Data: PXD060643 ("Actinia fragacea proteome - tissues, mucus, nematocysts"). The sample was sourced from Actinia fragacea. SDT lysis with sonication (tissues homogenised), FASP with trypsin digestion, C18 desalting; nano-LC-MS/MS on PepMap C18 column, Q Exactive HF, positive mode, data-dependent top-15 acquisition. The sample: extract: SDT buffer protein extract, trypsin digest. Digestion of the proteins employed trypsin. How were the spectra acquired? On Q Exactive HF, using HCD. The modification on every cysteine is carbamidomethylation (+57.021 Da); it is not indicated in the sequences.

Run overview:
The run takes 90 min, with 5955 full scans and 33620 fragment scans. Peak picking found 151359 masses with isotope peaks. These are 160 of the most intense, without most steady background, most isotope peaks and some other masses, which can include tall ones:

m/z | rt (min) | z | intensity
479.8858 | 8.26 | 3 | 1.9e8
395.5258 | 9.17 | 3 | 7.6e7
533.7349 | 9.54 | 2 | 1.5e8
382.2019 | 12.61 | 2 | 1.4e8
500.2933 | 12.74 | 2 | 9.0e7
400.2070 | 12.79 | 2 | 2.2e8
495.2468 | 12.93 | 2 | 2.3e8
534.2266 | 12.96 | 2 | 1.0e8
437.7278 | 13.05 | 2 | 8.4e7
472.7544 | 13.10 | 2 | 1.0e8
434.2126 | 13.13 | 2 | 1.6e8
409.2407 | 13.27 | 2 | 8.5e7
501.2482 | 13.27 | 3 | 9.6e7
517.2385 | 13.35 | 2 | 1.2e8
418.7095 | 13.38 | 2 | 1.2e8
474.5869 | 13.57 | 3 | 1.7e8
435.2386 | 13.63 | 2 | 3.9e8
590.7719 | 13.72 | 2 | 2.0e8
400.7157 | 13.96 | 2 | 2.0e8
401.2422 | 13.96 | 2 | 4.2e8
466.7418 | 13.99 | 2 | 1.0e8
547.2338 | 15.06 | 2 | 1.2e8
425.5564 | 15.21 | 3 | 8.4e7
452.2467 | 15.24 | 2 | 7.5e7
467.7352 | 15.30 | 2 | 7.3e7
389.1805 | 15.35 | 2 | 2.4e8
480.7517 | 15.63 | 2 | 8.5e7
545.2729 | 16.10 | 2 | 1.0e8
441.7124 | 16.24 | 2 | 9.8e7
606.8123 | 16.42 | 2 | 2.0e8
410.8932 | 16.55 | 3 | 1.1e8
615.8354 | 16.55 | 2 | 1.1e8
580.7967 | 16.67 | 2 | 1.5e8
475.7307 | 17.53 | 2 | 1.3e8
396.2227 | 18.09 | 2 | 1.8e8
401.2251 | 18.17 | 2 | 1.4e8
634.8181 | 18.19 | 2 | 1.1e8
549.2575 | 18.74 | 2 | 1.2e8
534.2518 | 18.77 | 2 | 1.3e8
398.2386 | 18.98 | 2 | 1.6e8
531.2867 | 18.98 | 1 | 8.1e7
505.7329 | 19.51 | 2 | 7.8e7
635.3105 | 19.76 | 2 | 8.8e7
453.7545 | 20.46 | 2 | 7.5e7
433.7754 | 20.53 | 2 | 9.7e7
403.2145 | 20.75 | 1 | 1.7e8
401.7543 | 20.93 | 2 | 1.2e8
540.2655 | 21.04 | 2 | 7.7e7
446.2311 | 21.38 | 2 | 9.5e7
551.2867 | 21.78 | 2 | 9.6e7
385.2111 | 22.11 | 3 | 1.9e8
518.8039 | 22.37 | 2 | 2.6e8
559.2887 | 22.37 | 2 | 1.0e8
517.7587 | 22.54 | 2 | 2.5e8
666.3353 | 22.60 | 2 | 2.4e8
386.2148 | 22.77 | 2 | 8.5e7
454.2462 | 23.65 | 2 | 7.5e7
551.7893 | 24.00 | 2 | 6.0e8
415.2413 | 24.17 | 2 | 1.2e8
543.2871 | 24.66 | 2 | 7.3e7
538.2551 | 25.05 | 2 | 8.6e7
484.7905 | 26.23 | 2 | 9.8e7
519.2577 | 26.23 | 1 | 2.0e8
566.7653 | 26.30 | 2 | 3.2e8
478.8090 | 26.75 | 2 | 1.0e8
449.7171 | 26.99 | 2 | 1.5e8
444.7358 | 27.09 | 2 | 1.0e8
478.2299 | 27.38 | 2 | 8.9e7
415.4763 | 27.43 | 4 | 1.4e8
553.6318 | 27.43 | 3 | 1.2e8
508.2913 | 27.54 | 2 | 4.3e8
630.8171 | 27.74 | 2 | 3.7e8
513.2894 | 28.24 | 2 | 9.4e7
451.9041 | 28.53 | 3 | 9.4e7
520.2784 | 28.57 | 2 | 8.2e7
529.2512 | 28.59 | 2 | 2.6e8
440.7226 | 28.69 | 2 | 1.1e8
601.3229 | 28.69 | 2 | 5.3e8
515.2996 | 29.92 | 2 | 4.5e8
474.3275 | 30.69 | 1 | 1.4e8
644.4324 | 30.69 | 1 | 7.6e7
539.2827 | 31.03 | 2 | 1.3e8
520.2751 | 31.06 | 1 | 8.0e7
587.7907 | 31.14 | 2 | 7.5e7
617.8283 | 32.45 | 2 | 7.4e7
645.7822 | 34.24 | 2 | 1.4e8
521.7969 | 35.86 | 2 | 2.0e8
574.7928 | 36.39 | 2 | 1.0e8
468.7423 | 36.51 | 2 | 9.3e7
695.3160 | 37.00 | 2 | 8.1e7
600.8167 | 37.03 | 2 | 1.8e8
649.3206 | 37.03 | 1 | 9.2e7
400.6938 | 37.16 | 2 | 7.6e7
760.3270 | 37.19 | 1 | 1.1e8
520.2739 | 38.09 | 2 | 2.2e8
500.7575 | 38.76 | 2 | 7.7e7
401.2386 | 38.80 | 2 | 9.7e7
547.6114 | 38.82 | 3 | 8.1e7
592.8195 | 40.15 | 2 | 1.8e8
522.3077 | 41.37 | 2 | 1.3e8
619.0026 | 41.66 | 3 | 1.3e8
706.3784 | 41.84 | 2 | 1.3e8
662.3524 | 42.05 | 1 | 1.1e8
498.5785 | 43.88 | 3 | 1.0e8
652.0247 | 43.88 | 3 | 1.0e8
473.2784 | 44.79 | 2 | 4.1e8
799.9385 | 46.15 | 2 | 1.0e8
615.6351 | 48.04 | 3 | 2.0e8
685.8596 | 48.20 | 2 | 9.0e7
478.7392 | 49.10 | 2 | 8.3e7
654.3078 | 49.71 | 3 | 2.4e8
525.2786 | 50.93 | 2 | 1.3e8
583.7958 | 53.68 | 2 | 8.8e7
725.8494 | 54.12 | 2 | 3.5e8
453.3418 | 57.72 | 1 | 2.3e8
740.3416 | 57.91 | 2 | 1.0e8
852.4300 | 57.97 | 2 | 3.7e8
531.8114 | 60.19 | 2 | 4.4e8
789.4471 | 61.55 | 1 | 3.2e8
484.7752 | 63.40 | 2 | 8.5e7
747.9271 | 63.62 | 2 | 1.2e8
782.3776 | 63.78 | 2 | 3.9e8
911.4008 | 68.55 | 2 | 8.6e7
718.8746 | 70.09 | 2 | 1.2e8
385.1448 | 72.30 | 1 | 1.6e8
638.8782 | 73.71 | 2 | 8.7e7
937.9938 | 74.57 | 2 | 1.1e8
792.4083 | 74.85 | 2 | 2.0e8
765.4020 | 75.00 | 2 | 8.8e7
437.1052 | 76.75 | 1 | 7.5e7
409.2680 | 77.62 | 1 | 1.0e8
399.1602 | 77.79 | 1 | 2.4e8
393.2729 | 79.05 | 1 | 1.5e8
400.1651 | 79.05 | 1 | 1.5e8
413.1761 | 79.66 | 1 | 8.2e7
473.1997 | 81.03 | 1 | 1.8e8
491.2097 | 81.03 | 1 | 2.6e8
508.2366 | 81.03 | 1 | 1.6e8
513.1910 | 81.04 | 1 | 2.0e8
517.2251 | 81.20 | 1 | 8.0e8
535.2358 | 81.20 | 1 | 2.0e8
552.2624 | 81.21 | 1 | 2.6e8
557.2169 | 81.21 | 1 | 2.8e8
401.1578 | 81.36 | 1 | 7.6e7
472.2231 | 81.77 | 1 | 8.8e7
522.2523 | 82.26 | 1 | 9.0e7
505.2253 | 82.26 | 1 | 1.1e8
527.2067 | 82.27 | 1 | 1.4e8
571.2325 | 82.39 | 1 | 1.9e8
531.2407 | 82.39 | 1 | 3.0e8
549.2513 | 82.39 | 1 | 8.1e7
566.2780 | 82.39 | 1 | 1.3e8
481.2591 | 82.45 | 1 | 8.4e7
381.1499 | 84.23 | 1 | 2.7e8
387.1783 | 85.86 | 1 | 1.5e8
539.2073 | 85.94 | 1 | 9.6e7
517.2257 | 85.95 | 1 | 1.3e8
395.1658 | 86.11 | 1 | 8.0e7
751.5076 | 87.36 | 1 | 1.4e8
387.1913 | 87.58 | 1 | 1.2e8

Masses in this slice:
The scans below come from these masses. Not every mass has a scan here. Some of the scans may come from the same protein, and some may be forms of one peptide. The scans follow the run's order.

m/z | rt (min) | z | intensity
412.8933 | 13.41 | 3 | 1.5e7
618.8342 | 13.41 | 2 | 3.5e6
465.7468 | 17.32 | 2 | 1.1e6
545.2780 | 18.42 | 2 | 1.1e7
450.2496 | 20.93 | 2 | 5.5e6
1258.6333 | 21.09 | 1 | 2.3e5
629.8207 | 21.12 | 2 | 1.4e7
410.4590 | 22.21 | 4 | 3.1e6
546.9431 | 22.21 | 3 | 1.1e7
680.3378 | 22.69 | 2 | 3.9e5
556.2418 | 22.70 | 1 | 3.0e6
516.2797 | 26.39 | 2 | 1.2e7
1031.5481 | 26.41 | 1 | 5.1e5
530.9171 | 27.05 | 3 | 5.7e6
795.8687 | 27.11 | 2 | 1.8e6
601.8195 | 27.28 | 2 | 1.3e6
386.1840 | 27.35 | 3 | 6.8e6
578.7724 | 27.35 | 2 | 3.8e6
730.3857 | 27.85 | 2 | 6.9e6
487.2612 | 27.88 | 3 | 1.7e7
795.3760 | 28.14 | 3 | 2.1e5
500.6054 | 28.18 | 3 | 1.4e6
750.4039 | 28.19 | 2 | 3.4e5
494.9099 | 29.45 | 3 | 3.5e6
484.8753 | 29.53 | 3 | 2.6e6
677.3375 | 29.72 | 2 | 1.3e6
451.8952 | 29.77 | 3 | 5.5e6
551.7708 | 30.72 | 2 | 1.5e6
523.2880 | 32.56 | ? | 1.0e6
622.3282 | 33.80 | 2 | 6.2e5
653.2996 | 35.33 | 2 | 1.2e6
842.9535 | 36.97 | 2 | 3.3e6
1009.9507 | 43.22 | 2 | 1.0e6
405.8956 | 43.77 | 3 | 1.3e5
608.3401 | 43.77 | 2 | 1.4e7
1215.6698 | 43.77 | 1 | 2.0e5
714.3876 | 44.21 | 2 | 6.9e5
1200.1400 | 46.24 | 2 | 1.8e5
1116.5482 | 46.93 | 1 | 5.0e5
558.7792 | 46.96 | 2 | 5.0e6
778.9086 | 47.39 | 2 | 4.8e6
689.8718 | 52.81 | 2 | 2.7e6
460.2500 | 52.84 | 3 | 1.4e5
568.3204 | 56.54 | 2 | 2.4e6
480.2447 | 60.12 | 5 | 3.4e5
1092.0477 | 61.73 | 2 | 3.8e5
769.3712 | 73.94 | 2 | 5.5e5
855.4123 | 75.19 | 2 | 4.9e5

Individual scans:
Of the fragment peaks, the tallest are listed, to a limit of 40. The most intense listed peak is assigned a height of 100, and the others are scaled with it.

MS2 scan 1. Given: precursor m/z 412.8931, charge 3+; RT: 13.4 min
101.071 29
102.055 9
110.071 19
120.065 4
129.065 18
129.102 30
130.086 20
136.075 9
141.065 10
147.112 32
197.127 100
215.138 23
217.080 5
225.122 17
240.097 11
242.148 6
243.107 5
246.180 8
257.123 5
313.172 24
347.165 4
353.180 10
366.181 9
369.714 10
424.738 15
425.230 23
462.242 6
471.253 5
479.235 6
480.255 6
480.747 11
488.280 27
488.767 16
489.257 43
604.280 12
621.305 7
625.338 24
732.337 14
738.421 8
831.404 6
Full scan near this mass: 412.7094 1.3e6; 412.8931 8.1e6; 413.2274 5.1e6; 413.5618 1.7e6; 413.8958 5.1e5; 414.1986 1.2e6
Ions assigned: 147.112 = y1+; 246.180 = y2+; 488.280 = y4+; 625.338 = y5+; 313.172 = y5++; 738.421 = y6+; 369.714 = y6++; 129.102 = y1-H2O+; 130.086 = y1-NH3+; 471.253 = y4-NH3+; 425.230 = y7-NH3++; 489.257 = y8-NH3++; 225.122 = b2-H2O+; 353.180 = b3-H2O+; 102.055 = a1+; 215.138 = a2+; 242.148 = internal LQ; 243.107 = internal NQ; 257.123 = internal QQ; 479.235 = internal HNQV; 101.071 = immonium Q; 110.071 = immonium H
Top candidate: ELQQLHNQVK 99%

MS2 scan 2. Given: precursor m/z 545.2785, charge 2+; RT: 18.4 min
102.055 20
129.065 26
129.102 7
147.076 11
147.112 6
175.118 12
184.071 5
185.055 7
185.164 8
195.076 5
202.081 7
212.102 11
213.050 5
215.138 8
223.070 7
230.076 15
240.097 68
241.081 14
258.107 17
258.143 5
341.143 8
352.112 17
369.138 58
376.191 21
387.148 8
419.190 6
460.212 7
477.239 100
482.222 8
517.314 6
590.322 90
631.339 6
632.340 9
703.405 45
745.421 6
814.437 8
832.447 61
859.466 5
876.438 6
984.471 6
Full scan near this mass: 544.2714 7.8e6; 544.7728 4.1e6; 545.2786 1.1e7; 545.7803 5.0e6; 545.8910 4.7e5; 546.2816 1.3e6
Ions assigned: 175.118 = y1+; 376.191 = y3+; 477.239 = y4+; 590.322 = y5+; 703.405 = y6+; 832.447 = y7+; 258.107 = b2+; 387.148 = b3+; 460.212 = y4-NH3+; 814.437 = y7-H2O+; 240.097 = b2-H2O+; 241.081 = b2-NH3+; 369.138 = b3-H2O+; 482.222 = b4-H2O+; 102.055 = a1+; 184.071 = internal SN-H2O; 202.081 = internal SN; 215.138 = internal IT
Top candidate: EQELITSNR 99%

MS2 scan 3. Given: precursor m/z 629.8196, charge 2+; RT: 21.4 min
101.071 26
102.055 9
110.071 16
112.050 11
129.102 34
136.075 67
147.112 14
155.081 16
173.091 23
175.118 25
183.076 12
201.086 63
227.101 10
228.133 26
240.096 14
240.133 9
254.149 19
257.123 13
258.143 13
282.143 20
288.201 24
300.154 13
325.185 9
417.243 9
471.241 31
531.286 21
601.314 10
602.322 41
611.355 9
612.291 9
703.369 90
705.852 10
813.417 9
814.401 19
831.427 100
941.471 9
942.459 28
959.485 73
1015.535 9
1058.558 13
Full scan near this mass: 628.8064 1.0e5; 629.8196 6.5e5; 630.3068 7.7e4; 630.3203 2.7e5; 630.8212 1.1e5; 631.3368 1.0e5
Ions assigned: 175.118 = y1+; 288.201 = y2+; 417.243 = y3+; 531.286 = y4+; 602.322 = y5+; 703.369 = y6+; 831.427 = y7+; 959.485 = y8+; 1058.558 = y9+; 201.086 = b2+; 300.154 = b3+; 813.417 = y7-H2O+; 814.401 = y7-NH3+; 941.471 = y8-H2O+; 942.459 = y8-NH3+; 471.241 = y8-H2O++; 183.076 = b2-H2O+; 282.143 = b3-H2O+; 102.055 = a1+; 173.091 = a2+; 228.133 = internal VQ; 257.123 = internal QQ; 101.071 = immonium Q
Top candidate: EAVQQTANELR 99%

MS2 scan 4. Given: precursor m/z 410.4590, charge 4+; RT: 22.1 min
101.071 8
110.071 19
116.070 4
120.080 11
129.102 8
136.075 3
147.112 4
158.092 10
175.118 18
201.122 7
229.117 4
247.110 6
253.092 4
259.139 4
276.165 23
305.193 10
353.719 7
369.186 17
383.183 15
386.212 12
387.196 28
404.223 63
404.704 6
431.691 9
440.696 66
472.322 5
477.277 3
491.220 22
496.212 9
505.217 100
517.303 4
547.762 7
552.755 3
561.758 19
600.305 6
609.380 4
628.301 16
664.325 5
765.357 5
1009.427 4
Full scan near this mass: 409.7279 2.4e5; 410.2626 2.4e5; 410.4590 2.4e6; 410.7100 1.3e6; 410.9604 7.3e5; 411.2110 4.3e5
Ions assigned: 175.118 = y1+; 276.165 = y2+; 404.223 = y3+; 517.303 = y4+; 628.301 = b5+; 765.357 = b6+; 383.183 = b6++; 440.696 = b7++; 1009.427 = b8+; 505.217 = b8++; 561.758 = b9++; 158.092 = y1-NH3+; 259.139 = y2-NH3+; 386.212 = y3-H2O+; 387.196 = y3-NH3+; 431.691 = b7-H2O++; 496.212 = b8-H2O++; 552.755 = b9-H2O++; 600.305 = a5+; 253.092 = internal HD; 101.071 = immonium Q; 110.071 = immonium H
Top candidate: ERDNLHDELIQTR 99%

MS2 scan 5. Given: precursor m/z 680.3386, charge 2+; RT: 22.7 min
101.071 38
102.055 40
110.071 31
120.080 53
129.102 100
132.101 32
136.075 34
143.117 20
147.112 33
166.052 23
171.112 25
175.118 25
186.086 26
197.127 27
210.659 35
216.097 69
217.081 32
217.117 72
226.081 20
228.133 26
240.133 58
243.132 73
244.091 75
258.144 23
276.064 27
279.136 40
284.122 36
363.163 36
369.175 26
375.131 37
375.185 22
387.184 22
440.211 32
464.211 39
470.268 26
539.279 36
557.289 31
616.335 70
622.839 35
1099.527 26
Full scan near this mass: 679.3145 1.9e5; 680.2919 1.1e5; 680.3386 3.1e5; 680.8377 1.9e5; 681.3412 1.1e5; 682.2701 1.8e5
Ions assigned: 132.101 = y1+; 375.185 = y3+; 258.144 = b2+; 387.184 = b3+; 557.289 = b5+; 1099.527 = b10+; 243.132 = y2-H2O+; 240.133 = b2-H2O+; 369.175 = b3-H2O+; 440.211 = b4-H2O+; 539.279 = b5-H2O+; 102.055 = a1+; 101.071 = immonium Q
Top candidate: EKEAVQQTANEL 99%

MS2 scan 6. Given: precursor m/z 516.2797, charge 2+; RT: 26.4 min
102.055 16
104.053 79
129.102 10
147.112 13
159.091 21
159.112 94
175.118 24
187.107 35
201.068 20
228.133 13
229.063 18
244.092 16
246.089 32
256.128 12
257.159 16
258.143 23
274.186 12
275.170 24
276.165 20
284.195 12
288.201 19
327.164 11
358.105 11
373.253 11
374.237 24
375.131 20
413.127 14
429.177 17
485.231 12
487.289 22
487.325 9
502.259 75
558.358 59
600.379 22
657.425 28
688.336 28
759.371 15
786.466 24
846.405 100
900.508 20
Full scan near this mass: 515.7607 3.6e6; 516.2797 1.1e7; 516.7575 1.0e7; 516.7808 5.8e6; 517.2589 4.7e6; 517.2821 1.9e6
Ions assigned: 147.112 = y1+; 275.170 = y2+; 374.237 = y3+; 487.325 = y4+; 558.358 = y5+; 657.425 = y6+; 786.466 = y7+; 900.508 = y8+; 246.089 = b2+; 375.131 = b3+; 129.102 = y1-H2O+; 257.159 = y2-H2O+; 258.143 = y2-NH3+; 229.063 = b2-NH3+; 358.105 = b3-NH3+; 284.195 = internal VAL; 102.055 = immonium E; 104.053 = immonium M
Top candidate: MNEVALVQK 99%

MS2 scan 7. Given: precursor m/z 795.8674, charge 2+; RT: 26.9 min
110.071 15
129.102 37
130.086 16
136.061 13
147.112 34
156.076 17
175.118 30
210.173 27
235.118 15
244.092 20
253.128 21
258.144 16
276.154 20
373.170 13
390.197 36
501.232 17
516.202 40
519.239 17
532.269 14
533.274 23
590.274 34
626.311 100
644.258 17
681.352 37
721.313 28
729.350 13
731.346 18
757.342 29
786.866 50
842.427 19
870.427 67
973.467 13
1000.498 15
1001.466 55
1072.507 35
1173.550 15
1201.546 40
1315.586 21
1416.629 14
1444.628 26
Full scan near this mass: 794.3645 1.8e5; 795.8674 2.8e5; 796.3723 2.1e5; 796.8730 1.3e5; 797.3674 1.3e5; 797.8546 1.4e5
Ions assigned: 147.112 = y1+; 276.154 = y2+; 390.197 = y3+; 519.239 = y4+; 590.274 = y5+; 721.313 = y6+; 731.346 = y12++; 516.202 = b4+; 644.258 = b5+; 757.342 = b6+; 870.427 = b7+; 1001.466 = b8+; 501.232 = b8++; 1072.507 = b9+; 1201.546 = b10+; 1315.586 = b11+; 1444.628 = b12+; 129.102 = y1-H2O+; 130.086 = y1-NH3+; 258.144 = y2-H2O+; 373.170 = y3-NH3+; 1173.550 = y10-NH3+; 729.350 = a6+; 842.427 = a7+; 973.467 = a8+; 1416.629 = a12+; 786.866 = p-H2O++; 244.092 = internal DQ
Top candidate: ERDDQLLMAENEK 90%

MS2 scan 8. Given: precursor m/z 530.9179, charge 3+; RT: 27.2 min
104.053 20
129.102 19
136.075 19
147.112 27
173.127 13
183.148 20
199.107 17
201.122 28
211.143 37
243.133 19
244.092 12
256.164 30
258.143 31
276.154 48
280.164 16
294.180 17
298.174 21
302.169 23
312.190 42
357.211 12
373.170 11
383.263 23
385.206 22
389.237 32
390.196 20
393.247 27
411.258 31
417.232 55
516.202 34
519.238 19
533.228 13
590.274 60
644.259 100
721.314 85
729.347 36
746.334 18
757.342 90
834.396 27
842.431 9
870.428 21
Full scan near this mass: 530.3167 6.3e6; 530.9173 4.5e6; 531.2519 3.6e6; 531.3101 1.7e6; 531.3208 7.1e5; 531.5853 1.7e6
The same neutral mass as scan 7, at another charge and at about the same time. Shared peaks include scan 7's b6+, b7+, y1+, y2+, y3+, y4+, y5+ and y6+.
Ions assigned: 147.112 = y1+; 276.154 = y2+; 390.196 = y3+; 519.238 = y4+; 590.274 = y5+; 721.314 = y6+; 834.396 = y7+; 516.202 = b4+; 644.259 = b5+; 757.342 = b6+; 870.428 = b7+; 129.102 = y1-H2O+; 258.143 = y2-H2O+; 373.170 = y3-NH3+; 729.347 = a6+; 842.431 = a7+; 244.092 = internal DQ; 104.053 = immonium M
Top candidate: ERDDQLLMAENEK 99%

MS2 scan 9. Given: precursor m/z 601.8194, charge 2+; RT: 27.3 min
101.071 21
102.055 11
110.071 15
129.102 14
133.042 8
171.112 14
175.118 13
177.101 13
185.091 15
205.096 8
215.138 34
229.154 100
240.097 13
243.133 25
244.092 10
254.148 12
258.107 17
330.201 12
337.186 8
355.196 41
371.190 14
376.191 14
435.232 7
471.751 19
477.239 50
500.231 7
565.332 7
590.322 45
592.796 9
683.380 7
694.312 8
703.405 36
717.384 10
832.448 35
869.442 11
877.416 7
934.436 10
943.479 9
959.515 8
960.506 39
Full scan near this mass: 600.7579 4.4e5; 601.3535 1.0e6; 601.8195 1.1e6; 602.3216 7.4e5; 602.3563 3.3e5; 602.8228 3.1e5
Compared with scan 2, this peptide measures about 113.08 Da heavier. The peaks in common include that scan's y1+, y3+, y4+, y5+, y6+ and y7+. Shifted by that mass: that scan's b2+ to 371.190 (b3+ here), b3+ to 500.231 (b4+ here).
Ions assigned: 175.118 = y1+; 376.191 = y3+; 477.239 = y4+; 590.322 = y5+; 703.405 = y6+; 832.448 = y7+; 960.506 = y8+; 243.133 = b2+; 371.190 = b3+; 500.231 = b4+; 943.479 = y8-NH3+; 471.751 = y8-H2O++; 215.138 = a2+; 240.097 = internal EQ-H2O; 258.107 = internal EQ; 101.071 = immonium Q; 102.055 = immonium E
Top candidate: LEQELITSNR 99%

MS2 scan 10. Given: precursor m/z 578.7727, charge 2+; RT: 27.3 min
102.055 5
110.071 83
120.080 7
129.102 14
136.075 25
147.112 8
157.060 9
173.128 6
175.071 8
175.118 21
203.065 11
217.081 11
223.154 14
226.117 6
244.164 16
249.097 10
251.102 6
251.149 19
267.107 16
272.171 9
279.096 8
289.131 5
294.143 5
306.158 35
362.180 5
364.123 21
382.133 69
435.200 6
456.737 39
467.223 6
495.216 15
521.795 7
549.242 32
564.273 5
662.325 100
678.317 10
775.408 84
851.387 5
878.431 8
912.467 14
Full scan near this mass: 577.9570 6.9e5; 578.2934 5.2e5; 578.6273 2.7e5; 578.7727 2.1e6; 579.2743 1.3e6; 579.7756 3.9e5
Ions assigned: 175.118 = y1+; 306.158 = y2+; 435.200 = y3+; 549.242 = y4+; 662.325 = y5+; 775.408 = y6+; 912.467 = y7+; 456.737 = y7++; 382.133 = b3+; 495.216 = b4+; 851.387 = b7+; 289.131 = y2-NH3+; 364.123 = b3-H2O+; 217.081 = a2+; 467.223 = a4+; 223.154 = internal HL-CO; 249.097 = internal EH-H2O; 251.149 = internal HL; 267.107 = internal EH; 102.055 = immonium E; 110.071 = immonium H
Top candidate: DEHLLNEMR 99%

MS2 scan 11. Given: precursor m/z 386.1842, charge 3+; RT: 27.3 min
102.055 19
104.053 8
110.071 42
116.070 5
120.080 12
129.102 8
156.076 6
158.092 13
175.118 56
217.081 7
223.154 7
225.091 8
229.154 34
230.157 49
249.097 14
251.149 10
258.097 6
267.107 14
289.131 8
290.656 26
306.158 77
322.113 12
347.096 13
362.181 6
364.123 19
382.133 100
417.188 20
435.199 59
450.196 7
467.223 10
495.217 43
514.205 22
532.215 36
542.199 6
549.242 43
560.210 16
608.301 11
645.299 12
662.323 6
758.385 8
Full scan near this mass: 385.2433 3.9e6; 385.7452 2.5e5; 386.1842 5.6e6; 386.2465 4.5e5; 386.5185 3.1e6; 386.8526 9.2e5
Same neutral mass as scan 10, in a different charge state and at about the same time. Shared peaks include scan 10's b3+, b4+, y1+, y2+, y3+, y4+ and y5+.
Ions assigned: 175.118 = y1+; 306.158 = y2+; 435.199 = y3+; 549.242 = y4+; 662.323 = y5+; 382.133 = b3+; 495.217 = b4+; 608.301 = b5+; 158.092 = y1-NH3+; 289.131 = y2-NH3+; 417.188 = y3-H2O+; 532.215 = y4-NH3+; 645.299 = y5-NH3+; 758.385 = y6-NH3+; 364.123 = b3-H2O+; 217.081 = a2+; 467.223 = a4+; 223.154 = internal HL-CO; 249.097 = internal EH-H2O; 251.149 = internal HL; 267.107 = internal EH; 102.055 = immonium E; 104.053 = immonium M; 110.071 = immonium H
Top candidate: DEHLLNEMR 99%

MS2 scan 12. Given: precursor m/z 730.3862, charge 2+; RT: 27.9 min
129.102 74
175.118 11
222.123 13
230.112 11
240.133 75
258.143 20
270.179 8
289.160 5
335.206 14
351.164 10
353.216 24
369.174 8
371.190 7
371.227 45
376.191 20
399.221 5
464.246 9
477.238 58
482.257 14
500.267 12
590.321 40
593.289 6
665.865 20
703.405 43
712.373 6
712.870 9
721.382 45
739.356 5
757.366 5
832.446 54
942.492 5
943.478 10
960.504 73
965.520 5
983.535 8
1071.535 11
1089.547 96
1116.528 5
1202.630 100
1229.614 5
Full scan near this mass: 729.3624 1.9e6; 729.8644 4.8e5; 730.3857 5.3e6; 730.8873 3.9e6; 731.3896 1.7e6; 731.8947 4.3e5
Compared with scan 9, this peptide measures about 257.13 Da heavier. Shared peaks include scan 9's y1+, y3+, y4+, y5+, y6+, y7+ and y8+. Moved by the same mass: scan 9's b2+ to 500.267 (b4+ here), b4+ to 757.366 (b6+ here).
Ions assigned: 175.118 = y1+; 289.160 = y2+; 376.191 = y3+; 477.238 = y4+; 590.321 = y5+; 703.405 = y6+; 832.446 = y7+; 960.504 = y8+; 1089.547 = y9+; 1202.630 = y10+; 665.865 = y11++; 258.143 = b2+; 371.227 = b3+; 500.267 = b4+; 757.366 = b6+; 983.535 = b8+; 942.492 = y8-H2O+; 943.478 = y8-NH3+; 1071.535 = y9-H2O+; 240.133 = b2-H2O+; 353.216 = b3-H2O+; 482.257 = b4-H2O+; 739.356 = b6-H2O+; 965.520 = b8-H2O+; 721.382 = p-H2O++; 371.190 = internal LEQ
Top candidate: EKLEQELITSNR 99%

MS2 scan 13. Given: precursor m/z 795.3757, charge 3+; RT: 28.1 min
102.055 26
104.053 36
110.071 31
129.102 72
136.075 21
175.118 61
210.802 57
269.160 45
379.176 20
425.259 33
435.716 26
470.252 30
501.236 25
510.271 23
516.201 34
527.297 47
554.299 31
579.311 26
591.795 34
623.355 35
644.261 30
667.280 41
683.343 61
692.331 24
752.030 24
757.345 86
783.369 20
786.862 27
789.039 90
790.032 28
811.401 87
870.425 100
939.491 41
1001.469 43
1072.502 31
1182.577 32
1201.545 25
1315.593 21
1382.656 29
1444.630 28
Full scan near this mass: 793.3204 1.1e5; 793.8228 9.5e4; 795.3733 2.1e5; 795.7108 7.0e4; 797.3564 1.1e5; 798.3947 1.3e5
Ions assigned: 175.118 = y1+; 425.259 = y3+; 554.299 = y4+; 683.343 = y5+; 811.401 = y6+; 939.491 = y7+; 470.252 = y7++; 1182.577 = y9+; 591.795 = y9++; 1382.656 = y11+; 752.030 = y18+++; 516.201 = b4+; 644.261 = b5+; 757.345 = b6+; 379.176 = b6++; 870.425 = b7+; 435.716 = b7++; 1001.469 = b8+; 501.236 = b8++; 1072.502 = b9+; 1201.545 = b10+; 1315.593 = b11+; 1444.630 = b12+; 786.862 = b13++; 102.055 = a1+; 789.039 = p-H2O+++; 104.053 = immonium M; 110.071 = immonium H
Top candidate: ERDDQLLMAENEKQEELHR as its M+1 isotope 99%

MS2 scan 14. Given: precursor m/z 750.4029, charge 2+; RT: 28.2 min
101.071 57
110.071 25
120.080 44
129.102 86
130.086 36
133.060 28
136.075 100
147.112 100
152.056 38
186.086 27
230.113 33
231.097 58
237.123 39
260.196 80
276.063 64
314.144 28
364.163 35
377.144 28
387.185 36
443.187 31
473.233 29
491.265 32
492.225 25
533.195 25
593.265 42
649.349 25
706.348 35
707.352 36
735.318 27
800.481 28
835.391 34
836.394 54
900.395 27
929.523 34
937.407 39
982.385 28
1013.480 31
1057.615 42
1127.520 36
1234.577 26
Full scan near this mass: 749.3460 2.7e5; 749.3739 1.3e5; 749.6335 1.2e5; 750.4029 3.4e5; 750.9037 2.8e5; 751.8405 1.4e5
Ions assigned: 147.112 = y1+; 260.196 = y2+; 800.481 = y7+; 929.523 = y8+; 1057.615 = y9+; 186.086 = b2+; 314.144 = b3+; 443.187 = b4+; 900.395 = b8+; 1013.480 = b9+; 1127.520 = b10+; 129.102 = y1-H2O+; 130.086 = y1-NH3+; 649.349 = y11-NH3++; 387.185 = internal EKE; 101.071 = immonium Q
Top candidate: ANQEKEEAINILK 99%

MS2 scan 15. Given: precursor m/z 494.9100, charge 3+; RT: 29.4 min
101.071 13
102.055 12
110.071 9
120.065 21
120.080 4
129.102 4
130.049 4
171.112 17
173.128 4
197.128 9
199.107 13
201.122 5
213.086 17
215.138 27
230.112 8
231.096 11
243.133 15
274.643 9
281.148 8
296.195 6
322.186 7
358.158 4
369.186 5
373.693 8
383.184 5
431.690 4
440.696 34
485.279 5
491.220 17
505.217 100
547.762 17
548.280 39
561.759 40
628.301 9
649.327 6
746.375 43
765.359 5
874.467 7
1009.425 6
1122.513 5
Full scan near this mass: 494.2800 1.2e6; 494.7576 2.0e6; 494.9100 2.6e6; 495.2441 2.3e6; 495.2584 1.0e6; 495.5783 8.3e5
Relative to scan 4, the neutral mass is about 156.10 Da lighter. Shared peaks include scan 4's b5+, b6+, b6++, b7++, b8+, b8++ and b9++. Shifted by that mass: scan 4's y2+ to 120.065 (y1+ here).
Ions assigned: 120.065 = y1+; 628.301 = b5+; 765.359 = b6+; 383.184 = b6++; 440.696 = b7++; 1009.425 = b8+; 505.217 = b8++; 1122.513 = b9+; 561.759 = b9++; 230.112 = y2-H2O+; 231.096 = y2-NH3+; 431.690 = b7-H2O++; 102.055 = a1+; 215.138 = internal EL-CO; 243.133 = internal EL; 358.158 = internal DEL; 101.071 = immonium Q; 110.071 = immonium H
Top candidate: ERDNLHDELIQT 99%

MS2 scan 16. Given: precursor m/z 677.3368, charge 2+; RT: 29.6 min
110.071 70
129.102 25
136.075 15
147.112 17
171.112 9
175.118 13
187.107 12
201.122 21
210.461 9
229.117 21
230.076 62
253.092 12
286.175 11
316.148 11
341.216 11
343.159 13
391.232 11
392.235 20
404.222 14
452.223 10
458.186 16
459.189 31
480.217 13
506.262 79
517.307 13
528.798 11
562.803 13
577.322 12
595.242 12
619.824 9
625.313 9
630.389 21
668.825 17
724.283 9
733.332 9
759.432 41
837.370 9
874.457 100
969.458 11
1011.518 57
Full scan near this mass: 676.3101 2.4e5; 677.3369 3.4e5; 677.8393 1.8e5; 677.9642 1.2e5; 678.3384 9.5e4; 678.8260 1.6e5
Against scan 4, the neutral mass is about 285.15 Da lighter. Shared peaks include that scan's y1+, y3+ and y4+. Moved by the same mass: scan 4's b5+ to 343.159 (b3+ here), b6+ to 480.217 (b4+ here), b8+ to 724.283 (b6+ here).
Ions assigned: 175.118 = y1+; 404.222 = y3+; 517.307 = y4+; 630.389 = y5+; 759.432 = y6+; 874.457 = y7+; 1011.518 = y8+; 506.262 = y8++; 562.803 = y9++; 619.824 = y10++; 230.076 = b2+; 343.159 = b3+; 480.217 = b4+; 595.242 = b5+; 724.283 = b6+; 837.370 = b7+; 452.223 = a4+; 668.825 = p-NH3++; 253.092 = internal HD; 110.071 = immonium H
Top candidate: DNLHDELIQTR 99%

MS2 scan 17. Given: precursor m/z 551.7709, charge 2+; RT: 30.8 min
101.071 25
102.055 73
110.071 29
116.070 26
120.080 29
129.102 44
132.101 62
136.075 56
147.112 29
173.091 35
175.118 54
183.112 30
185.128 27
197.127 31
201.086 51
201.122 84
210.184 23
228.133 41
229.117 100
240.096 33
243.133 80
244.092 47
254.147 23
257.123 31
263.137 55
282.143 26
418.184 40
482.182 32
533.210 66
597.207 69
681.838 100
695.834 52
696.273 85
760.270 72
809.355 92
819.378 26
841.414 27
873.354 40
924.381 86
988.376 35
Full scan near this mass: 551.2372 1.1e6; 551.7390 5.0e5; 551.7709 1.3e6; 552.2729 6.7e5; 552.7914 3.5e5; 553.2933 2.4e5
Ions assigned: 132.101 = y1+; 201.086 = b2+; 243.133 = y2-H2O+; 282.143 = b3-H2O+; 102.055 = a1+; 173.091 = a2+; 101.071 = immonium Q
Top candidate: EAVQQTANEL 45%

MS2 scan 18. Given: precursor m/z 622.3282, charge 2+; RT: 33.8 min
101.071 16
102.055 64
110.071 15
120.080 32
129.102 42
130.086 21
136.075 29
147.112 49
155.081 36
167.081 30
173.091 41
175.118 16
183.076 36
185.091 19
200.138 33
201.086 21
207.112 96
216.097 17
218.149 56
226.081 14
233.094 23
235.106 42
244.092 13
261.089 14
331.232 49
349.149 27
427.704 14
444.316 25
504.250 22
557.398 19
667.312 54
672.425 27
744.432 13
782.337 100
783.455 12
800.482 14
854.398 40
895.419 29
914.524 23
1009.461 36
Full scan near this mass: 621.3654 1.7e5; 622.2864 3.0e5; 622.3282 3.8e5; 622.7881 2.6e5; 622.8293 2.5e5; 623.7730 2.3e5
Ions assigned: 147.112 = y1+; 218.149 = y2+; 331.232 = y3+; 444.316 = y4+; 557.398 = y5+; 672.425 = y6+; 800.482 = y7+; 914.524 = y8+; 201.086 = b2+; 129.102 = y1-H2O+; 130.086 = y1-NH3+; 200.138 = y2-H2O+; 783.455 = y7-NH3+; 183.076 = b2-H2O+; 895.419 = b8-H2O+; 102.055 = a1+; 173.091 = a2+; 216.097 = internal EN-CO; 226.081 = internal EN-H2O; 244.092 = internal EN; 101.071 = immonium Q
Top candidate: EAENQDLLLAK 99%

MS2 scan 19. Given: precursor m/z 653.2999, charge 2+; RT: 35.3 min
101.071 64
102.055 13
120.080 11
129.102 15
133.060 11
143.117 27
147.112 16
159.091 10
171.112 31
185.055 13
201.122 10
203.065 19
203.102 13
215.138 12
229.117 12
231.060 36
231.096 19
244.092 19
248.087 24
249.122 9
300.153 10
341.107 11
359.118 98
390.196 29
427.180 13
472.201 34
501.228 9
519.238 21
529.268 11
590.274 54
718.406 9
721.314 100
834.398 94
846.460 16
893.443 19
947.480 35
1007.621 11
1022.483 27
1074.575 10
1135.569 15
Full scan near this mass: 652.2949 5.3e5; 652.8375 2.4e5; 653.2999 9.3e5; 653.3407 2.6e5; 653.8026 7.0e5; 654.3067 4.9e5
Relative to scan 7, this peptide measures about 285.13 Da lighter. Shared peaks include that scan's y1+, y3+, y4+, y5+ and y6+. Shifted by that mass: scan 7's b4+ to 231.060 (b2+ here), b5+ to 359.118 (b3+ here), b6+ to 472.201 (b4+ here).
Ions assigned: 147.112 = y1+; 390.196 = y3+; 519.238 = y4+; 590.274 = y5+; 721.314 = y6+; 834.398 = y7+; 947.480 = y8+; 231.060 = b2+; 359.118 = b3+; 472.201 = b4+; 129.102 = y1-H2O+; 501.228 = y4-H2O+; 529.268 = y9-H2O++; 341.107 = b3-H2O+; 203.065 = a2+; 244.092 = internal DQ; 101.071 = immonium Q; 102.055 = immonium E
Top candidate: DDQLLMAENEK 99%

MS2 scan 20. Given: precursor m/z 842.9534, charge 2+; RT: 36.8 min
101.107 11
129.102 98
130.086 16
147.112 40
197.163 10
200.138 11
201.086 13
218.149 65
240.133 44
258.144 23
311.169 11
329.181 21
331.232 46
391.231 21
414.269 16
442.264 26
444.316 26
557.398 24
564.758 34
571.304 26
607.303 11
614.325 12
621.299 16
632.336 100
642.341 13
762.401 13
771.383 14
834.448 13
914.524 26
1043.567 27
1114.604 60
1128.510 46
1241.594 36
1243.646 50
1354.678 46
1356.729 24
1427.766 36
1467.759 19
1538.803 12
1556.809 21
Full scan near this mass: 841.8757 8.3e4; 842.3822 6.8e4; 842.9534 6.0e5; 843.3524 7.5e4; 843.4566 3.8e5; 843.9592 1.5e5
Compared with scan 18, this peptide measures about 441.25 Da heavier. The peaks in common include that scan's y1+, y2+, y3+, y4+, y5+ and y8+. Moved by the same mass: scan 18's b2+ to 642.341 (b6+ here).
Ions assigned: 147.112 = y1+; 218.149 = y2+; 331.232 = y3+; 444.316 = y4+; 557.398 = y5+; 914.524 = y8+; 1043.567 = y9+; 1114.604 = y10+; 1243.646 = y11+; 1356.729 = y12+; 1427.766 = y13+; 1556.809 = y14+; 258.144 = b2+; 329.181 = b3+; 442.264 = b4+; 571.304 = b5+; 642.341 = b6+; 771.383 = b7+; 1128.510 = b10+; 564.758 = b10++; 1241.594 = b11+; 621.299 = b11++; 1354.678 = b12+; 1467.759 = b13+; 1538.803 = b14+; 129.102 = y1-H2O+; 130.086 = y1-NH3+; 200.138 = y2-H2O+; 240.133 = b2-H2O+; 311.169 = b3-H2O+; 101.107 = a1+; 414.269 = a4+; 834.448 = p-NH3++; 201.086 = internal EA
Top candidate: KEALEAENQDLLLAK 99%

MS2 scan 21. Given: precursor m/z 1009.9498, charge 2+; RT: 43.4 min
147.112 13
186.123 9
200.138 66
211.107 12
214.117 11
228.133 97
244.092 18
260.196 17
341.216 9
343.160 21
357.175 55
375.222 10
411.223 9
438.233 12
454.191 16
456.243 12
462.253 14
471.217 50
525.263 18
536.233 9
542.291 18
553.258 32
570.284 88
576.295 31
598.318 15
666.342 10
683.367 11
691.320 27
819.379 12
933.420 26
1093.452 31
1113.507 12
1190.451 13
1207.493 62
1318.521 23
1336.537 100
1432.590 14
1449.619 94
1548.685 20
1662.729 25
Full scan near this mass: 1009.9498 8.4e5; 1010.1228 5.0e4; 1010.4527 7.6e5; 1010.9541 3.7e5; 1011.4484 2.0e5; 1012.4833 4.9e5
Ions assigned: 147.112 = y1+; 260.196 = y2+; 375.222 = y3+; 462.253 = y4+; 576.295 = y5+; 691.320 = y6+; 819.379 = y7+; 933.420 = y8+; 1093.452 = y9+; 1207.493 = y10+; 1336.537 = y11+; 1449.619 = y12+; 1548.685 = y13+; 1662.729 = y14+; 228.133 = b2+; 357.175 = b3+; 471.217 = b4+; 570.284 = b5+; 683.367 = b6+; 1318.521 = y11-H2O+; 1432.590 = y12-NH3+; 211.107 = b2-NH3+; 454.191 = b4-NH3+; 553.258 = b5-NH3+; 666.342 = b6-NH3+; 200.138 = a2+; 542.291 = a5+; 186.123 = internal NV-CO; 214.117 = internal NV; 244.092 = internal EN; 343.160 = internal ENV; 456.243 = internal LENV
Top candidate: NLENVIENCNQDNSDLK 99%

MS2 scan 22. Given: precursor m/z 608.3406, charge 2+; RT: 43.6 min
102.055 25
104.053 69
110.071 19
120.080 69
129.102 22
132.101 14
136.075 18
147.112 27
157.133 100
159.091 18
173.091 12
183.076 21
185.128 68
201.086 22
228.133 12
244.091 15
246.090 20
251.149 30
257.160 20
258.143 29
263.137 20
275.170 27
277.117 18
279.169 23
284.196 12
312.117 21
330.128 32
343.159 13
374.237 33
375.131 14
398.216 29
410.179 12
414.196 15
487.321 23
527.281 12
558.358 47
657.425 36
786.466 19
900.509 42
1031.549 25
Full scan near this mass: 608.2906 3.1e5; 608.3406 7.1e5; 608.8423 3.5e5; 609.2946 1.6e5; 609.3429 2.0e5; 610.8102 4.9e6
Compared with scan 6, the neutral mass is about 184.12 Da heavier. Recurring here: that scan's y1+, y2+, y3+, y4+, y5+, y6+, y7+ and y8+.
Ions assigned: 147.112 = y1+; 275.170 = y2+; 374.237 = y3+; 487.321 = y4+; 558.358 = y5+; 657.425 = y6+; 786.466 = y7+; 900.509 = y8+; 1031.549 = y9+; 185.128 = b2+; 129.102 = y1-H2O+; 257.160 = y2-H2O+; 258.143 = y2-NH3+; 157.133 = a2+; 228.133 = internal VQ; 244.091 = internal NE; 246.090 = internal MN; 284.196 = internal VAL; 343.159 = internal NEV; 375.131 = internal MNE; 414.196 = internal NEVA; 102.055 = immonium E; 104.053 = immonium M
Top candidate: ALMNEVALVQK 99%

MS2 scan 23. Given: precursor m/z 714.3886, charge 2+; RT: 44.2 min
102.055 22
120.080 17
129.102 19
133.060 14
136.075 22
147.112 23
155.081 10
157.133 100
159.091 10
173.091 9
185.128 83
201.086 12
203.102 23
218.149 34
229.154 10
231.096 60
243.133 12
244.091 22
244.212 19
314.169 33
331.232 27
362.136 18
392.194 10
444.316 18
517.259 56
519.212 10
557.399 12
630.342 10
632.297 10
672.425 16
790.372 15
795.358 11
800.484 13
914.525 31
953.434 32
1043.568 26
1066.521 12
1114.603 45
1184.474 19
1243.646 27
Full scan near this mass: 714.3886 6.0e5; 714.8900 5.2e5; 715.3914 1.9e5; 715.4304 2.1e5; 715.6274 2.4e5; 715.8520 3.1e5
Relative to scan 18, this peptide measures about 184.12 Da heavier. The peaks in common include that scan's y1+, y2+, y3+, y4+, y5+, y6+, y7+ and y8+.
Ions assigned: 147.112 = y1+; 218.149 = y2+; 331.232 = y3+; 444.316 = y4+; 557.399 = y5+; 672.425 = y6+; 800.484 = y7+; 914.525 = y8+; 1043.568 = y9+; 1114.603 = y10+; 1243.646 = y11+; 185.128 = b2+; 314.169 = b3+; 129.102 = y1-H2O+; 157.133 = a2+; 173.091 = internal EA-CO; 201.086 = internal EA; 243.133 = internal LE; 244.091 = internal EN; 102.055 = immonium E
Top candidate: ALEAENQDLLLAK 99%

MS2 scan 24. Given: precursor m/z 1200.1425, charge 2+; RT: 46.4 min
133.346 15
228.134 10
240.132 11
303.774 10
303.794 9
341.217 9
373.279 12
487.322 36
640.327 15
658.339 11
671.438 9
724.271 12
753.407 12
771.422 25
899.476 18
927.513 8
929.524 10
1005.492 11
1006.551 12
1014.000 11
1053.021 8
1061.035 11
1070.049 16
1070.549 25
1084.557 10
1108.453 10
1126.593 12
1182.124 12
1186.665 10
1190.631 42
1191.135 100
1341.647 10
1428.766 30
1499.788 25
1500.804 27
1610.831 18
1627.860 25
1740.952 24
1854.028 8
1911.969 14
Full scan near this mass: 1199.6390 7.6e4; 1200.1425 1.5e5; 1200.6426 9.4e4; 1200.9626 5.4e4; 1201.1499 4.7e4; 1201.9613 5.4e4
Ions assigned: 373.279 = y3+; 487.322 = y4+; 671.438 = y6+; 929.524 = y8+; 1186.665 = y10+; 1428.766 = y12+; 1499.788 = y13+; 1627.860 = y14+; 1740.952 = y15+; 1854.028 = y16+; 927.513 = y16++; 1006.551 = y18++; 658.339 = b6+; 771.422 = b7+; 899.476 = b8+; 1084.557 = b10+; 1341.647 = b12+; 1911.969 = b17+; 1070.049 = b19++; 1126.593 = b20++; 1610.831 = y14-NH3+; 240.132 = b2-H2O+; 640.327 = b6-H2O+; 753.407 = b7-H2O+; 1061.035 = b19-H2O++; 1190.631 = p-H2O++; 1191.135 = p-NH3++; 228.134 = internal IN; 341.217 = internal INI; 1070.549 = b19++ isotope; 1500.804 = y13+ isotope
Top candidate: EKESALLQANQEKEEAINILK as its M+1 isotope 99%

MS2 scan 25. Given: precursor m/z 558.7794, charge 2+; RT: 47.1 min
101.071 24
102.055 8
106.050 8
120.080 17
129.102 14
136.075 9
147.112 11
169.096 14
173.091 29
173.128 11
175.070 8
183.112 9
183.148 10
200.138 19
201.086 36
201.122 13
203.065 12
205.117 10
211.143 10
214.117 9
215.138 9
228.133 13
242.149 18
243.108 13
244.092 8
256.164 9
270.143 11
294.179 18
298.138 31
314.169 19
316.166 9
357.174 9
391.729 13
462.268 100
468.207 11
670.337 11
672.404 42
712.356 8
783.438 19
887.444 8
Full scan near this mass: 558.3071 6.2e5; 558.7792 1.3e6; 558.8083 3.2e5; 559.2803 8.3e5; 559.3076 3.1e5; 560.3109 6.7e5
Ions assigned: 106.050 = y1+; 205.117 = y2+; 201.086 = b2+; 314.169 = b3+; 670.337 = b7+; 468.207 = b5-H2O+; 173.091 = a2+; 101.071 = immonium Q; 102.055 = immonium E
Top candidate: AELGDALNQVS 99%

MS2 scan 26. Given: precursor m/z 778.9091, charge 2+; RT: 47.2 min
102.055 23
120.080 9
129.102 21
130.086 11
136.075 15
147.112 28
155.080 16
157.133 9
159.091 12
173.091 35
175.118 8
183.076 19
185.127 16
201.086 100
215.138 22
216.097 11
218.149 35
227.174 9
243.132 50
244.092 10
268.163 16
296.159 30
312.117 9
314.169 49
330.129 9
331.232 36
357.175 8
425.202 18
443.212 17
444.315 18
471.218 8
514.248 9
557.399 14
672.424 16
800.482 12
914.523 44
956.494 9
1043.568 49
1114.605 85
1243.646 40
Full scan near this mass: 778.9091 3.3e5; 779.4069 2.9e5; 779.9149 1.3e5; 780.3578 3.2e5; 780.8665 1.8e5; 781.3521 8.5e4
Compared with scan 20, the neutral mass is about 128.09 Da lighter. The peaks in common include that scan's y2+, y3+, y4+, y5+, y8+, y9+, y10+ and y11+. Moved by the same mass: scan 20's b3+ to 201.086 (b2+ here), b4+ to 314.169 (b3+ here), b5+ to 443.212 (b4+ here), b6+ to 514.248 (b5+ here).
Ions assigned: 147.112 = y1+; 218.149 = y2+; 331.232 = y3+; 444.315 = y4+; 557.399 = y5+; 672.424 = y6+; 800.482 = y7+; 914.523 = y8+; 1043.568 = y9+; 1114.605 = y10+; 1243.646 = y11+; 201.086 = b2+; 314.169 = b3+; 443.212 = b4+; 514.248 = b5+; 129.102 = y1-H2O+; 130.086 = y1-NH3+; 183.076 = b2-H2O+; 296.159 = b3-H2O+; 425.202 = b4-H2O+; 102.055 = a1+; 173.091 = a2+; 157.133 = internal AL-CO; 185.127 = internal AL; 215.138 = internal LE-CO; 216.097 = internal EN-CO; 227.174 = internal LL; 243.132 = internal LE; 244.092 = internal EN; 312.117 = internal EAE-H2O; 330.129 = internal EAE; 357.175 = internal QDL; 471.218 = internal NQDL
Top candidate: EALEAENQDLLLAK 99%

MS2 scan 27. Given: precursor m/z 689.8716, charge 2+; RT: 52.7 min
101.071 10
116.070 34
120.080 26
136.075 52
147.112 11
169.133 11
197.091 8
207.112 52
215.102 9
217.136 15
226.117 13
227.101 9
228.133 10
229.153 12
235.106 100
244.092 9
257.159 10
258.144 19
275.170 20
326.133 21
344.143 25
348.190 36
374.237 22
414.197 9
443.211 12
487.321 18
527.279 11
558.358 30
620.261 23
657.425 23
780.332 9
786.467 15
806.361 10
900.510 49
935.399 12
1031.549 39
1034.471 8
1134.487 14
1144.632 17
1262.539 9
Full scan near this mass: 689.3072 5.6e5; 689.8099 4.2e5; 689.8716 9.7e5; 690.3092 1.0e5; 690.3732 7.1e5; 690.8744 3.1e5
Against scan 22, this peptide measures about 163.06 Da heavier. Recurring here: that scan's y2+, y3+, y4+, y5+, y6+, y7+, y8+ and y9+. Moved by the same mass: scan 22's b2+ to 348.190 (b3+ here).
Ions assigned: 147.112 = y1+; 275.170 = y2+; 374.237 = y3+; 487.321 = y4+; 558.358 = y5+; 657.425 = y6+; 786.467 = y7+; 900.510 = y8+; 1031.549 = y9+; 1144.632 = y10+; 235.106 = b2+; 348.190 = b3+; 257.159 = y2-H2O+; 258.144 = y2-NH3+; 207.112 = a2+; 228.133 = internal VQ; 244.092 = internal NE; 414.197 = internal NEVA; 101.071 = immonium Q; 136.075 = immonium Y
Top candidate: YALMNEVALVQK 99%

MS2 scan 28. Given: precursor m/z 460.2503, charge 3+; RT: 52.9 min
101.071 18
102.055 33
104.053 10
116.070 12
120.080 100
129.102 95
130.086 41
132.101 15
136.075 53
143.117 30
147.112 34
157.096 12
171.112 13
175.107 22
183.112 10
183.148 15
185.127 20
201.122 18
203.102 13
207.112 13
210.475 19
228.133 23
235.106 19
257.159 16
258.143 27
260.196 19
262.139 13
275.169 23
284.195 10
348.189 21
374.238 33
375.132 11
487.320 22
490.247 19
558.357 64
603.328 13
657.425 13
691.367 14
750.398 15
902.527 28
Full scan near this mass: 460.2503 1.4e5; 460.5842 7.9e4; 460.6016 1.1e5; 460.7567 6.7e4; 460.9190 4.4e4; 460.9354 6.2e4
The same neutral mass as scan 27, at another charge and at about the same time. Shared peaks include that scan's b2+, b3+, y1+, y2+, y3+, y4+, y5+ and y6+.
Ions assigned: 147.112 = y1+; 275.169 = y2+; 374.238 = y3+; 487.320 = y4+; 558.357 = y5+; 657.425 = y6+; 235.106 = b2+; 348.189 = b3+; 129.102 = y1-H2O+; 130.086 = y1-NH3+; 257.159 = y2-H2O+; 258.143 = y2-NH3+; 207.112 = a2+; 284.195 = internal VAL; 375.132 = internal MNE; 101.071 = immonium Q; 102.055 = immonium E; 104.053 = immonium M; 136.075 = immonium Y
Top candidate: YALMNEVALVQK 99%

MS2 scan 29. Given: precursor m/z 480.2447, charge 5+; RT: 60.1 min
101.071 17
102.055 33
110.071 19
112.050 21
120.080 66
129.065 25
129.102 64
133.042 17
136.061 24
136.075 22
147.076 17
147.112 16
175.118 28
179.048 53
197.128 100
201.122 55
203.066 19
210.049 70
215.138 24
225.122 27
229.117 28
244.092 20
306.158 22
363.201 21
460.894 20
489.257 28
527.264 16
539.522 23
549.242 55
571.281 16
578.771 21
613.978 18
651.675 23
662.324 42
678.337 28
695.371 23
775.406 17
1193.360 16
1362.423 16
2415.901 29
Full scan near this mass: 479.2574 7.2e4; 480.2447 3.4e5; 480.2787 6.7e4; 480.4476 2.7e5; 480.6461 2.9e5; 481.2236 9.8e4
Against scan 10, this peptide measures about 1240.66 Da heavier. Shared peaks include scan 10's y1+, y2+, y4+, y5+ and y6+.
Ions assigned: 175.118 = y1+; 306.158 = y2+; 549.242 = y4+; 662.324 = y5+; 775.406 = y6+; 578.771 = y9++; 678.337 = y11++; 571.281 = y14+++; 613.978 = y15+++; 651.675 = y16+++; 225.122 = b2-H2O+; 102.055 = a1+; 215.138 = a2+; 101.071 = immonium Q; 110.071 = immonium H
Top candidate: EISDLKDQLAKDEHLLNEMR 99%

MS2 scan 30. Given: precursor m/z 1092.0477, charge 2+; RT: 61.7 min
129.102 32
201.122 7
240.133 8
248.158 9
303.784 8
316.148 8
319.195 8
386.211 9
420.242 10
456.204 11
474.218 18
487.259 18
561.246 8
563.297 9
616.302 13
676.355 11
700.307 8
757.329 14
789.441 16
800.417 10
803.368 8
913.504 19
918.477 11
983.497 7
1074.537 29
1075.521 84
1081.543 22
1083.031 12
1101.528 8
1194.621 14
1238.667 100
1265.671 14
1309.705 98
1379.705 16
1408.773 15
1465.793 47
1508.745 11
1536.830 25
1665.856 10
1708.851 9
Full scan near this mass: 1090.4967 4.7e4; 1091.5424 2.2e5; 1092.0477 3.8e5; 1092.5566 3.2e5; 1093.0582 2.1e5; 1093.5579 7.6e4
Ions assigned: 248.158 = y2+; 319.195 = y3+; 420.242 = y4+; 676.355 = y6+; 789.441 = y7+; 918.477 = y8+; 1081.543 = y9+; 1194.621 = y10+; 1265.671 = y11+; 1379.705 = y12+; 1508.745 = y13+; 1708.851 = y15+; 983.497 = y17++; 474.218 = b4+; 561.246 = b5+; 803.368 = b7+; 1101.528 = b10+; 129.102 = y1-H2O+; 456.204 = b4-H2O+; 1083.031 = p-NH3++
Top candidate: SEKESLENALYELQQTATK as its M+1 isotope 99%

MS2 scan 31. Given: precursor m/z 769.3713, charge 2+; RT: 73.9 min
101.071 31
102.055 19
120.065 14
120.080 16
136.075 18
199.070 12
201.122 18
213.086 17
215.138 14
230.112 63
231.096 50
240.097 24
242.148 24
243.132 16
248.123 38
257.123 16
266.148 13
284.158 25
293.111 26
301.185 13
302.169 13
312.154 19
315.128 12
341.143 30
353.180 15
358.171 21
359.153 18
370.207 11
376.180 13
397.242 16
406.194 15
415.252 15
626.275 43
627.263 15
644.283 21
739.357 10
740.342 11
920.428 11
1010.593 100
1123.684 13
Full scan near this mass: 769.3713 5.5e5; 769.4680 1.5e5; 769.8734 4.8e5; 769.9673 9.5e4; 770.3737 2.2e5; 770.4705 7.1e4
Ions assigned: 120.065 = y1+; 248.123 = y2+; 376.180 = y3+; 644.283 = b6+; 920.428 = b8+; 230.112 = y2-H2O+; 231.096 = y2-NH3+; 358.171 = y3-H2O+; 359.153 = y3-NH3+; 199.070 = b2-H2O+; 312.154 = b3-H2O+; 626.275 = b6-H2O+; 627.263 = b6-NH3+; 739.357 = b7-H2O+; 740.342 = b7-NH3+; 102.055 = a1+; 302.169 = a3+; 201.122 = internal SL; 215.138 = internal LE-CO; 242.148 = internal LQ; 243.132 = internal LE; 257.123 = internal QQ; 293.111 = internal YE; 315.128 = internal ENA; 370.207 = internal LQQ; 406.194 = internal LYE; 101.071 = immonium Q; 136.075 = immonium Y
Top candidate: ESLENALYELQQT 90%

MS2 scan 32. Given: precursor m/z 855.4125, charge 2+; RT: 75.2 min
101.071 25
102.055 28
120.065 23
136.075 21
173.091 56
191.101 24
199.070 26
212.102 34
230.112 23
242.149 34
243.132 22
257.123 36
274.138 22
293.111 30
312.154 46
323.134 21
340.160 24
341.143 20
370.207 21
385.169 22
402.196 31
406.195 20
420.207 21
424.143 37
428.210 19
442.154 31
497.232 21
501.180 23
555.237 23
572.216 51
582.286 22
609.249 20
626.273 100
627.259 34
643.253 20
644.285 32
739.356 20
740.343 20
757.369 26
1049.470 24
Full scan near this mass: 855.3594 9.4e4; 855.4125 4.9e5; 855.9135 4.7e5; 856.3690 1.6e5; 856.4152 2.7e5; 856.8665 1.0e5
Relative to scan 31, the neutral mass is about 172.08 Da heavier. Recurring here: scan 31's b6+ and y1+. Moved by the same mass: scan 31's y2+ to 420.207 (y4+ here).
Ions assigned: 120.065 = y1+; 191.101 = y2+; 420.207 = y4+; 644.285 = b6+; 757.369 = b7+; 1049.470 = b9+; 173.091 = y2-H2O+; 274.138 = y3-H2O+; 402.196 = y4-H2O+; 199.070 = b2-H2O+; 312.154 = b3-H2O+; 555.237 = b5-H2O+; 626.273 = b6-H2O+; 627.259 = b6-NH3+; 739.356 = b7-H2O+; 740.343 = b7-NH3+; 102.055 = a1+; 212.102 = internal QT-H2O; 230.112 = internal QT; 242.149 = internal LQ; 243.132 = internal LE; 257.123 = internal QQ; 293.111 = internal YE; 370.207 = internal LQQ; 406.195 = internal LYE; 428.210 = internal LENA; 101.071 = immonium Q; 136.075 = immonium Y
Top candidate: ESLENALYELQQTAT 90%

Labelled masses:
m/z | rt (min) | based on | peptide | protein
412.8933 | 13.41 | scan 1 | ELQQLHNQVK | Rootletin-like isoform X2 (A0A6P8HLA1)
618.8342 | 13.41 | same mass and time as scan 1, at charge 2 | ELQQLHNQVK | Rootletin-like isoform X2 (A0A6P8HLA1)
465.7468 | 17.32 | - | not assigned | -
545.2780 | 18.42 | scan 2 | EQELITSNR | Rootletin-like isoform X2 (A0A6P8HLA1)
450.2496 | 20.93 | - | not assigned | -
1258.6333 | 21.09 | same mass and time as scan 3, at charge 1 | EAVQQTANELR | Rootletin-like isoform X2 (A0A6P8HLA1)
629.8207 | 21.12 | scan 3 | EAVQQTANELR | Rootletin-like isoform X2 (A0A6P8HLA1)
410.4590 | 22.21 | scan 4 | ERDNLHDELIQTR | Rootletin-like isoform X2 (A0A6P8HLA1)
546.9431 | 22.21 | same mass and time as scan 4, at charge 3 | ERDNLHDELIQTR | Rootletin-like isoform X2 (A0A6P8HLA1)
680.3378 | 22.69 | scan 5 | EKEAVQQTANEL | Rootletin-like isoform X2 (A0A6P8HLA1)
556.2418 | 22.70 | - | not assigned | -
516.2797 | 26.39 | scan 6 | MNEVALVQK | Rootletin-like isoform X2 (A0A6P8HLA1)
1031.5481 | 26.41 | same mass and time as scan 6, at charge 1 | MNEVALVQK | Rootletin-like isoform X2 (A0A6P8HLA1)
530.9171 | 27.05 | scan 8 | ERDDQLLMAENEK | Rootletin-like isoform X2 (A0A6P8HLA1)
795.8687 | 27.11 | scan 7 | ERDDQLLMAENEK | Rootletin-like isoform X2 (A0A6P8HLA1)
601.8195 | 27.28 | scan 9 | LEQELITSNR | Rootletin-like isoform X2 (A0A6P8HLA1)
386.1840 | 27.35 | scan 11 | DEHLLNEMR | Rootletin-like isoform X2 (A0A6P8HLA1)
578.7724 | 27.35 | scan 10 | DEHLLNEMR | Rootletin-like isoform X2 (A0A6P8HLA1)
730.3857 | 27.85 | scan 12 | EKLEQELITSNR | Rootletin-like isoform X2 (A0A6P8HLA1)
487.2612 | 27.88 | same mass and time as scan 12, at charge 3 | EKLEQELITSNR | Rootletin-like isoform X2 (A0A6P8HLA1)
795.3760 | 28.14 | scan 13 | ERDDQLLMAENEKQEELHR as its M+1 isotope | Rootletin-like isoform X2 (A0A6P8HLA1)
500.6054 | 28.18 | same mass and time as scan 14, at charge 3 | ANQEKEEAINILK | Rootletin-like isoform X2 (A0A6P8HLA1)
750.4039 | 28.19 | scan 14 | ANQEKEEAINILK | Rootletin-like isoform X2 (A0A6P8HLA1)
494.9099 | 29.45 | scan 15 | ERDNLHDELIQT | Rootletin-like isoform X2 (A0A6P8HLA1)
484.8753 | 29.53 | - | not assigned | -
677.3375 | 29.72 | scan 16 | DNLHDELIQTR | Rootletin-like isoform X2 (A0A6P8HLA1)
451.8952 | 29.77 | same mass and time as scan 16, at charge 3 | DNLHDELIQTR | Rootletin-like isoform X2 (A0A6P8HLA1)
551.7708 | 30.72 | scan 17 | EAVQQTANEL (only a guess) | Rootletin-like isoform X2 (A0A6P8HLA1), if the peptide is right
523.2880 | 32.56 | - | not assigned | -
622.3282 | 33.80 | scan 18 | EAENQDLLLAK | Rootletin-like isoform X2 (A0A6P8HLA1)
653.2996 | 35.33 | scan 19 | DDQLLMAENEK | Rootletin-like isoform X2 (A0A6P8HLA1)
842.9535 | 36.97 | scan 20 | KEALEAENQDLLLAK | Rootletin-like isoform X2 (A0A6P8HLA1)
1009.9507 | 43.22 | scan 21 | NLENVIENCNQDNSDLK | Rootletin-like isoform X2 (A0A6P8HLA1)
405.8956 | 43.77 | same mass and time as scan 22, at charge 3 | ALMNEVALVQK | Rootletin-like isoform X2 (A0A6P8HLA1)
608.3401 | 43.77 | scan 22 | ALMNEVALVQK | Rootletin-like isoform X2 (A0A6P8HLA1)
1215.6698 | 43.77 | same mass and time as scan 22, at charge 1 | ALMNEVALVQK | Rootletin-like isoform X2 (A0A6P8HLA1)
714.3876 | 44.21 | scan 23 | ALEAENQDLLLAK | Rootletin-like isoform X2 (A0A6P8HLA1)
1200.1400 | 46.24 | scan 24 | EKESALLQANQEKEEAINILK as its M+1 isotope | Rootletin-like isoform X2 (A0A6P8HLA1)
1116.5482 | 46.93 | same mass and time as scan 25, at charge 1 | AELGDALNQVS | Rootletin-like isoform X2 (A0A6P8HLA1)
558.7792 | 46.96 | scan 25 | AELGDALNQVS | Rootletin-like isoform X2 (A0A6P8HLA1)
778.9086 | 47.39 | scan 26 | EALEAENQDLLLAK | Rootletin-like isoform X2 (A0A6P8HLA1)
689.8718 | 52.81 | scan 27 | YALMNEVALVQK | Rootletin-like isoform X2 (A0A6P8HLA1)
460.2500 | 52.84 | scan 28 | YALMNEVALVQK | Rootletin-like isoform X2 (A0A6P8HLA1)
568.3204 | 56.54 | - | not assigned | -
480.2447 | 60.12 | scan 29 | EISDLKDQLAKDEHLLNEMR | Rootletin-like isoform X2 (A0A6P8HLA1)
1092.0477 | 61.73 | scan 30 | SEKESLENALYELQQTATK as its M+1 isotope | Rootletin-like isoform X2 (A0A6P8HLA1)
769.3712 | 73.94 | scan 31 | ESLENALYELQQT | Rootletin-like isoform X2 (A0A6P8HLA1)
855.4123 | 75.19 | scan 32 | ESLENALYELQQTAT | Rootletin-like isoform X2 (A0A6P8HLA1)

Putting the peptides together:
- Scans 1, 2, 3, 4, 5, 6, 7, 8, 9, 10, 11, 12, 13, 14, 15, 16, 18, 19, 20, 21, 22, 23, 24, 25, 26, 27, 28, 29, 30, 31 and 32: 28 peptides of Rootletin-like isoform X2 (LOC116290534, A0A6P8HLA1, Actinia tenebrosa). These scans cover residues 845-856, 859-869, 871-883, 933-951, 956-970, 1030-1050, 1065-1095, 1240-1252, 1310-1319, 1331-1350 and 1415-1431 of its 2150 residues. Scan 17 may belong here too.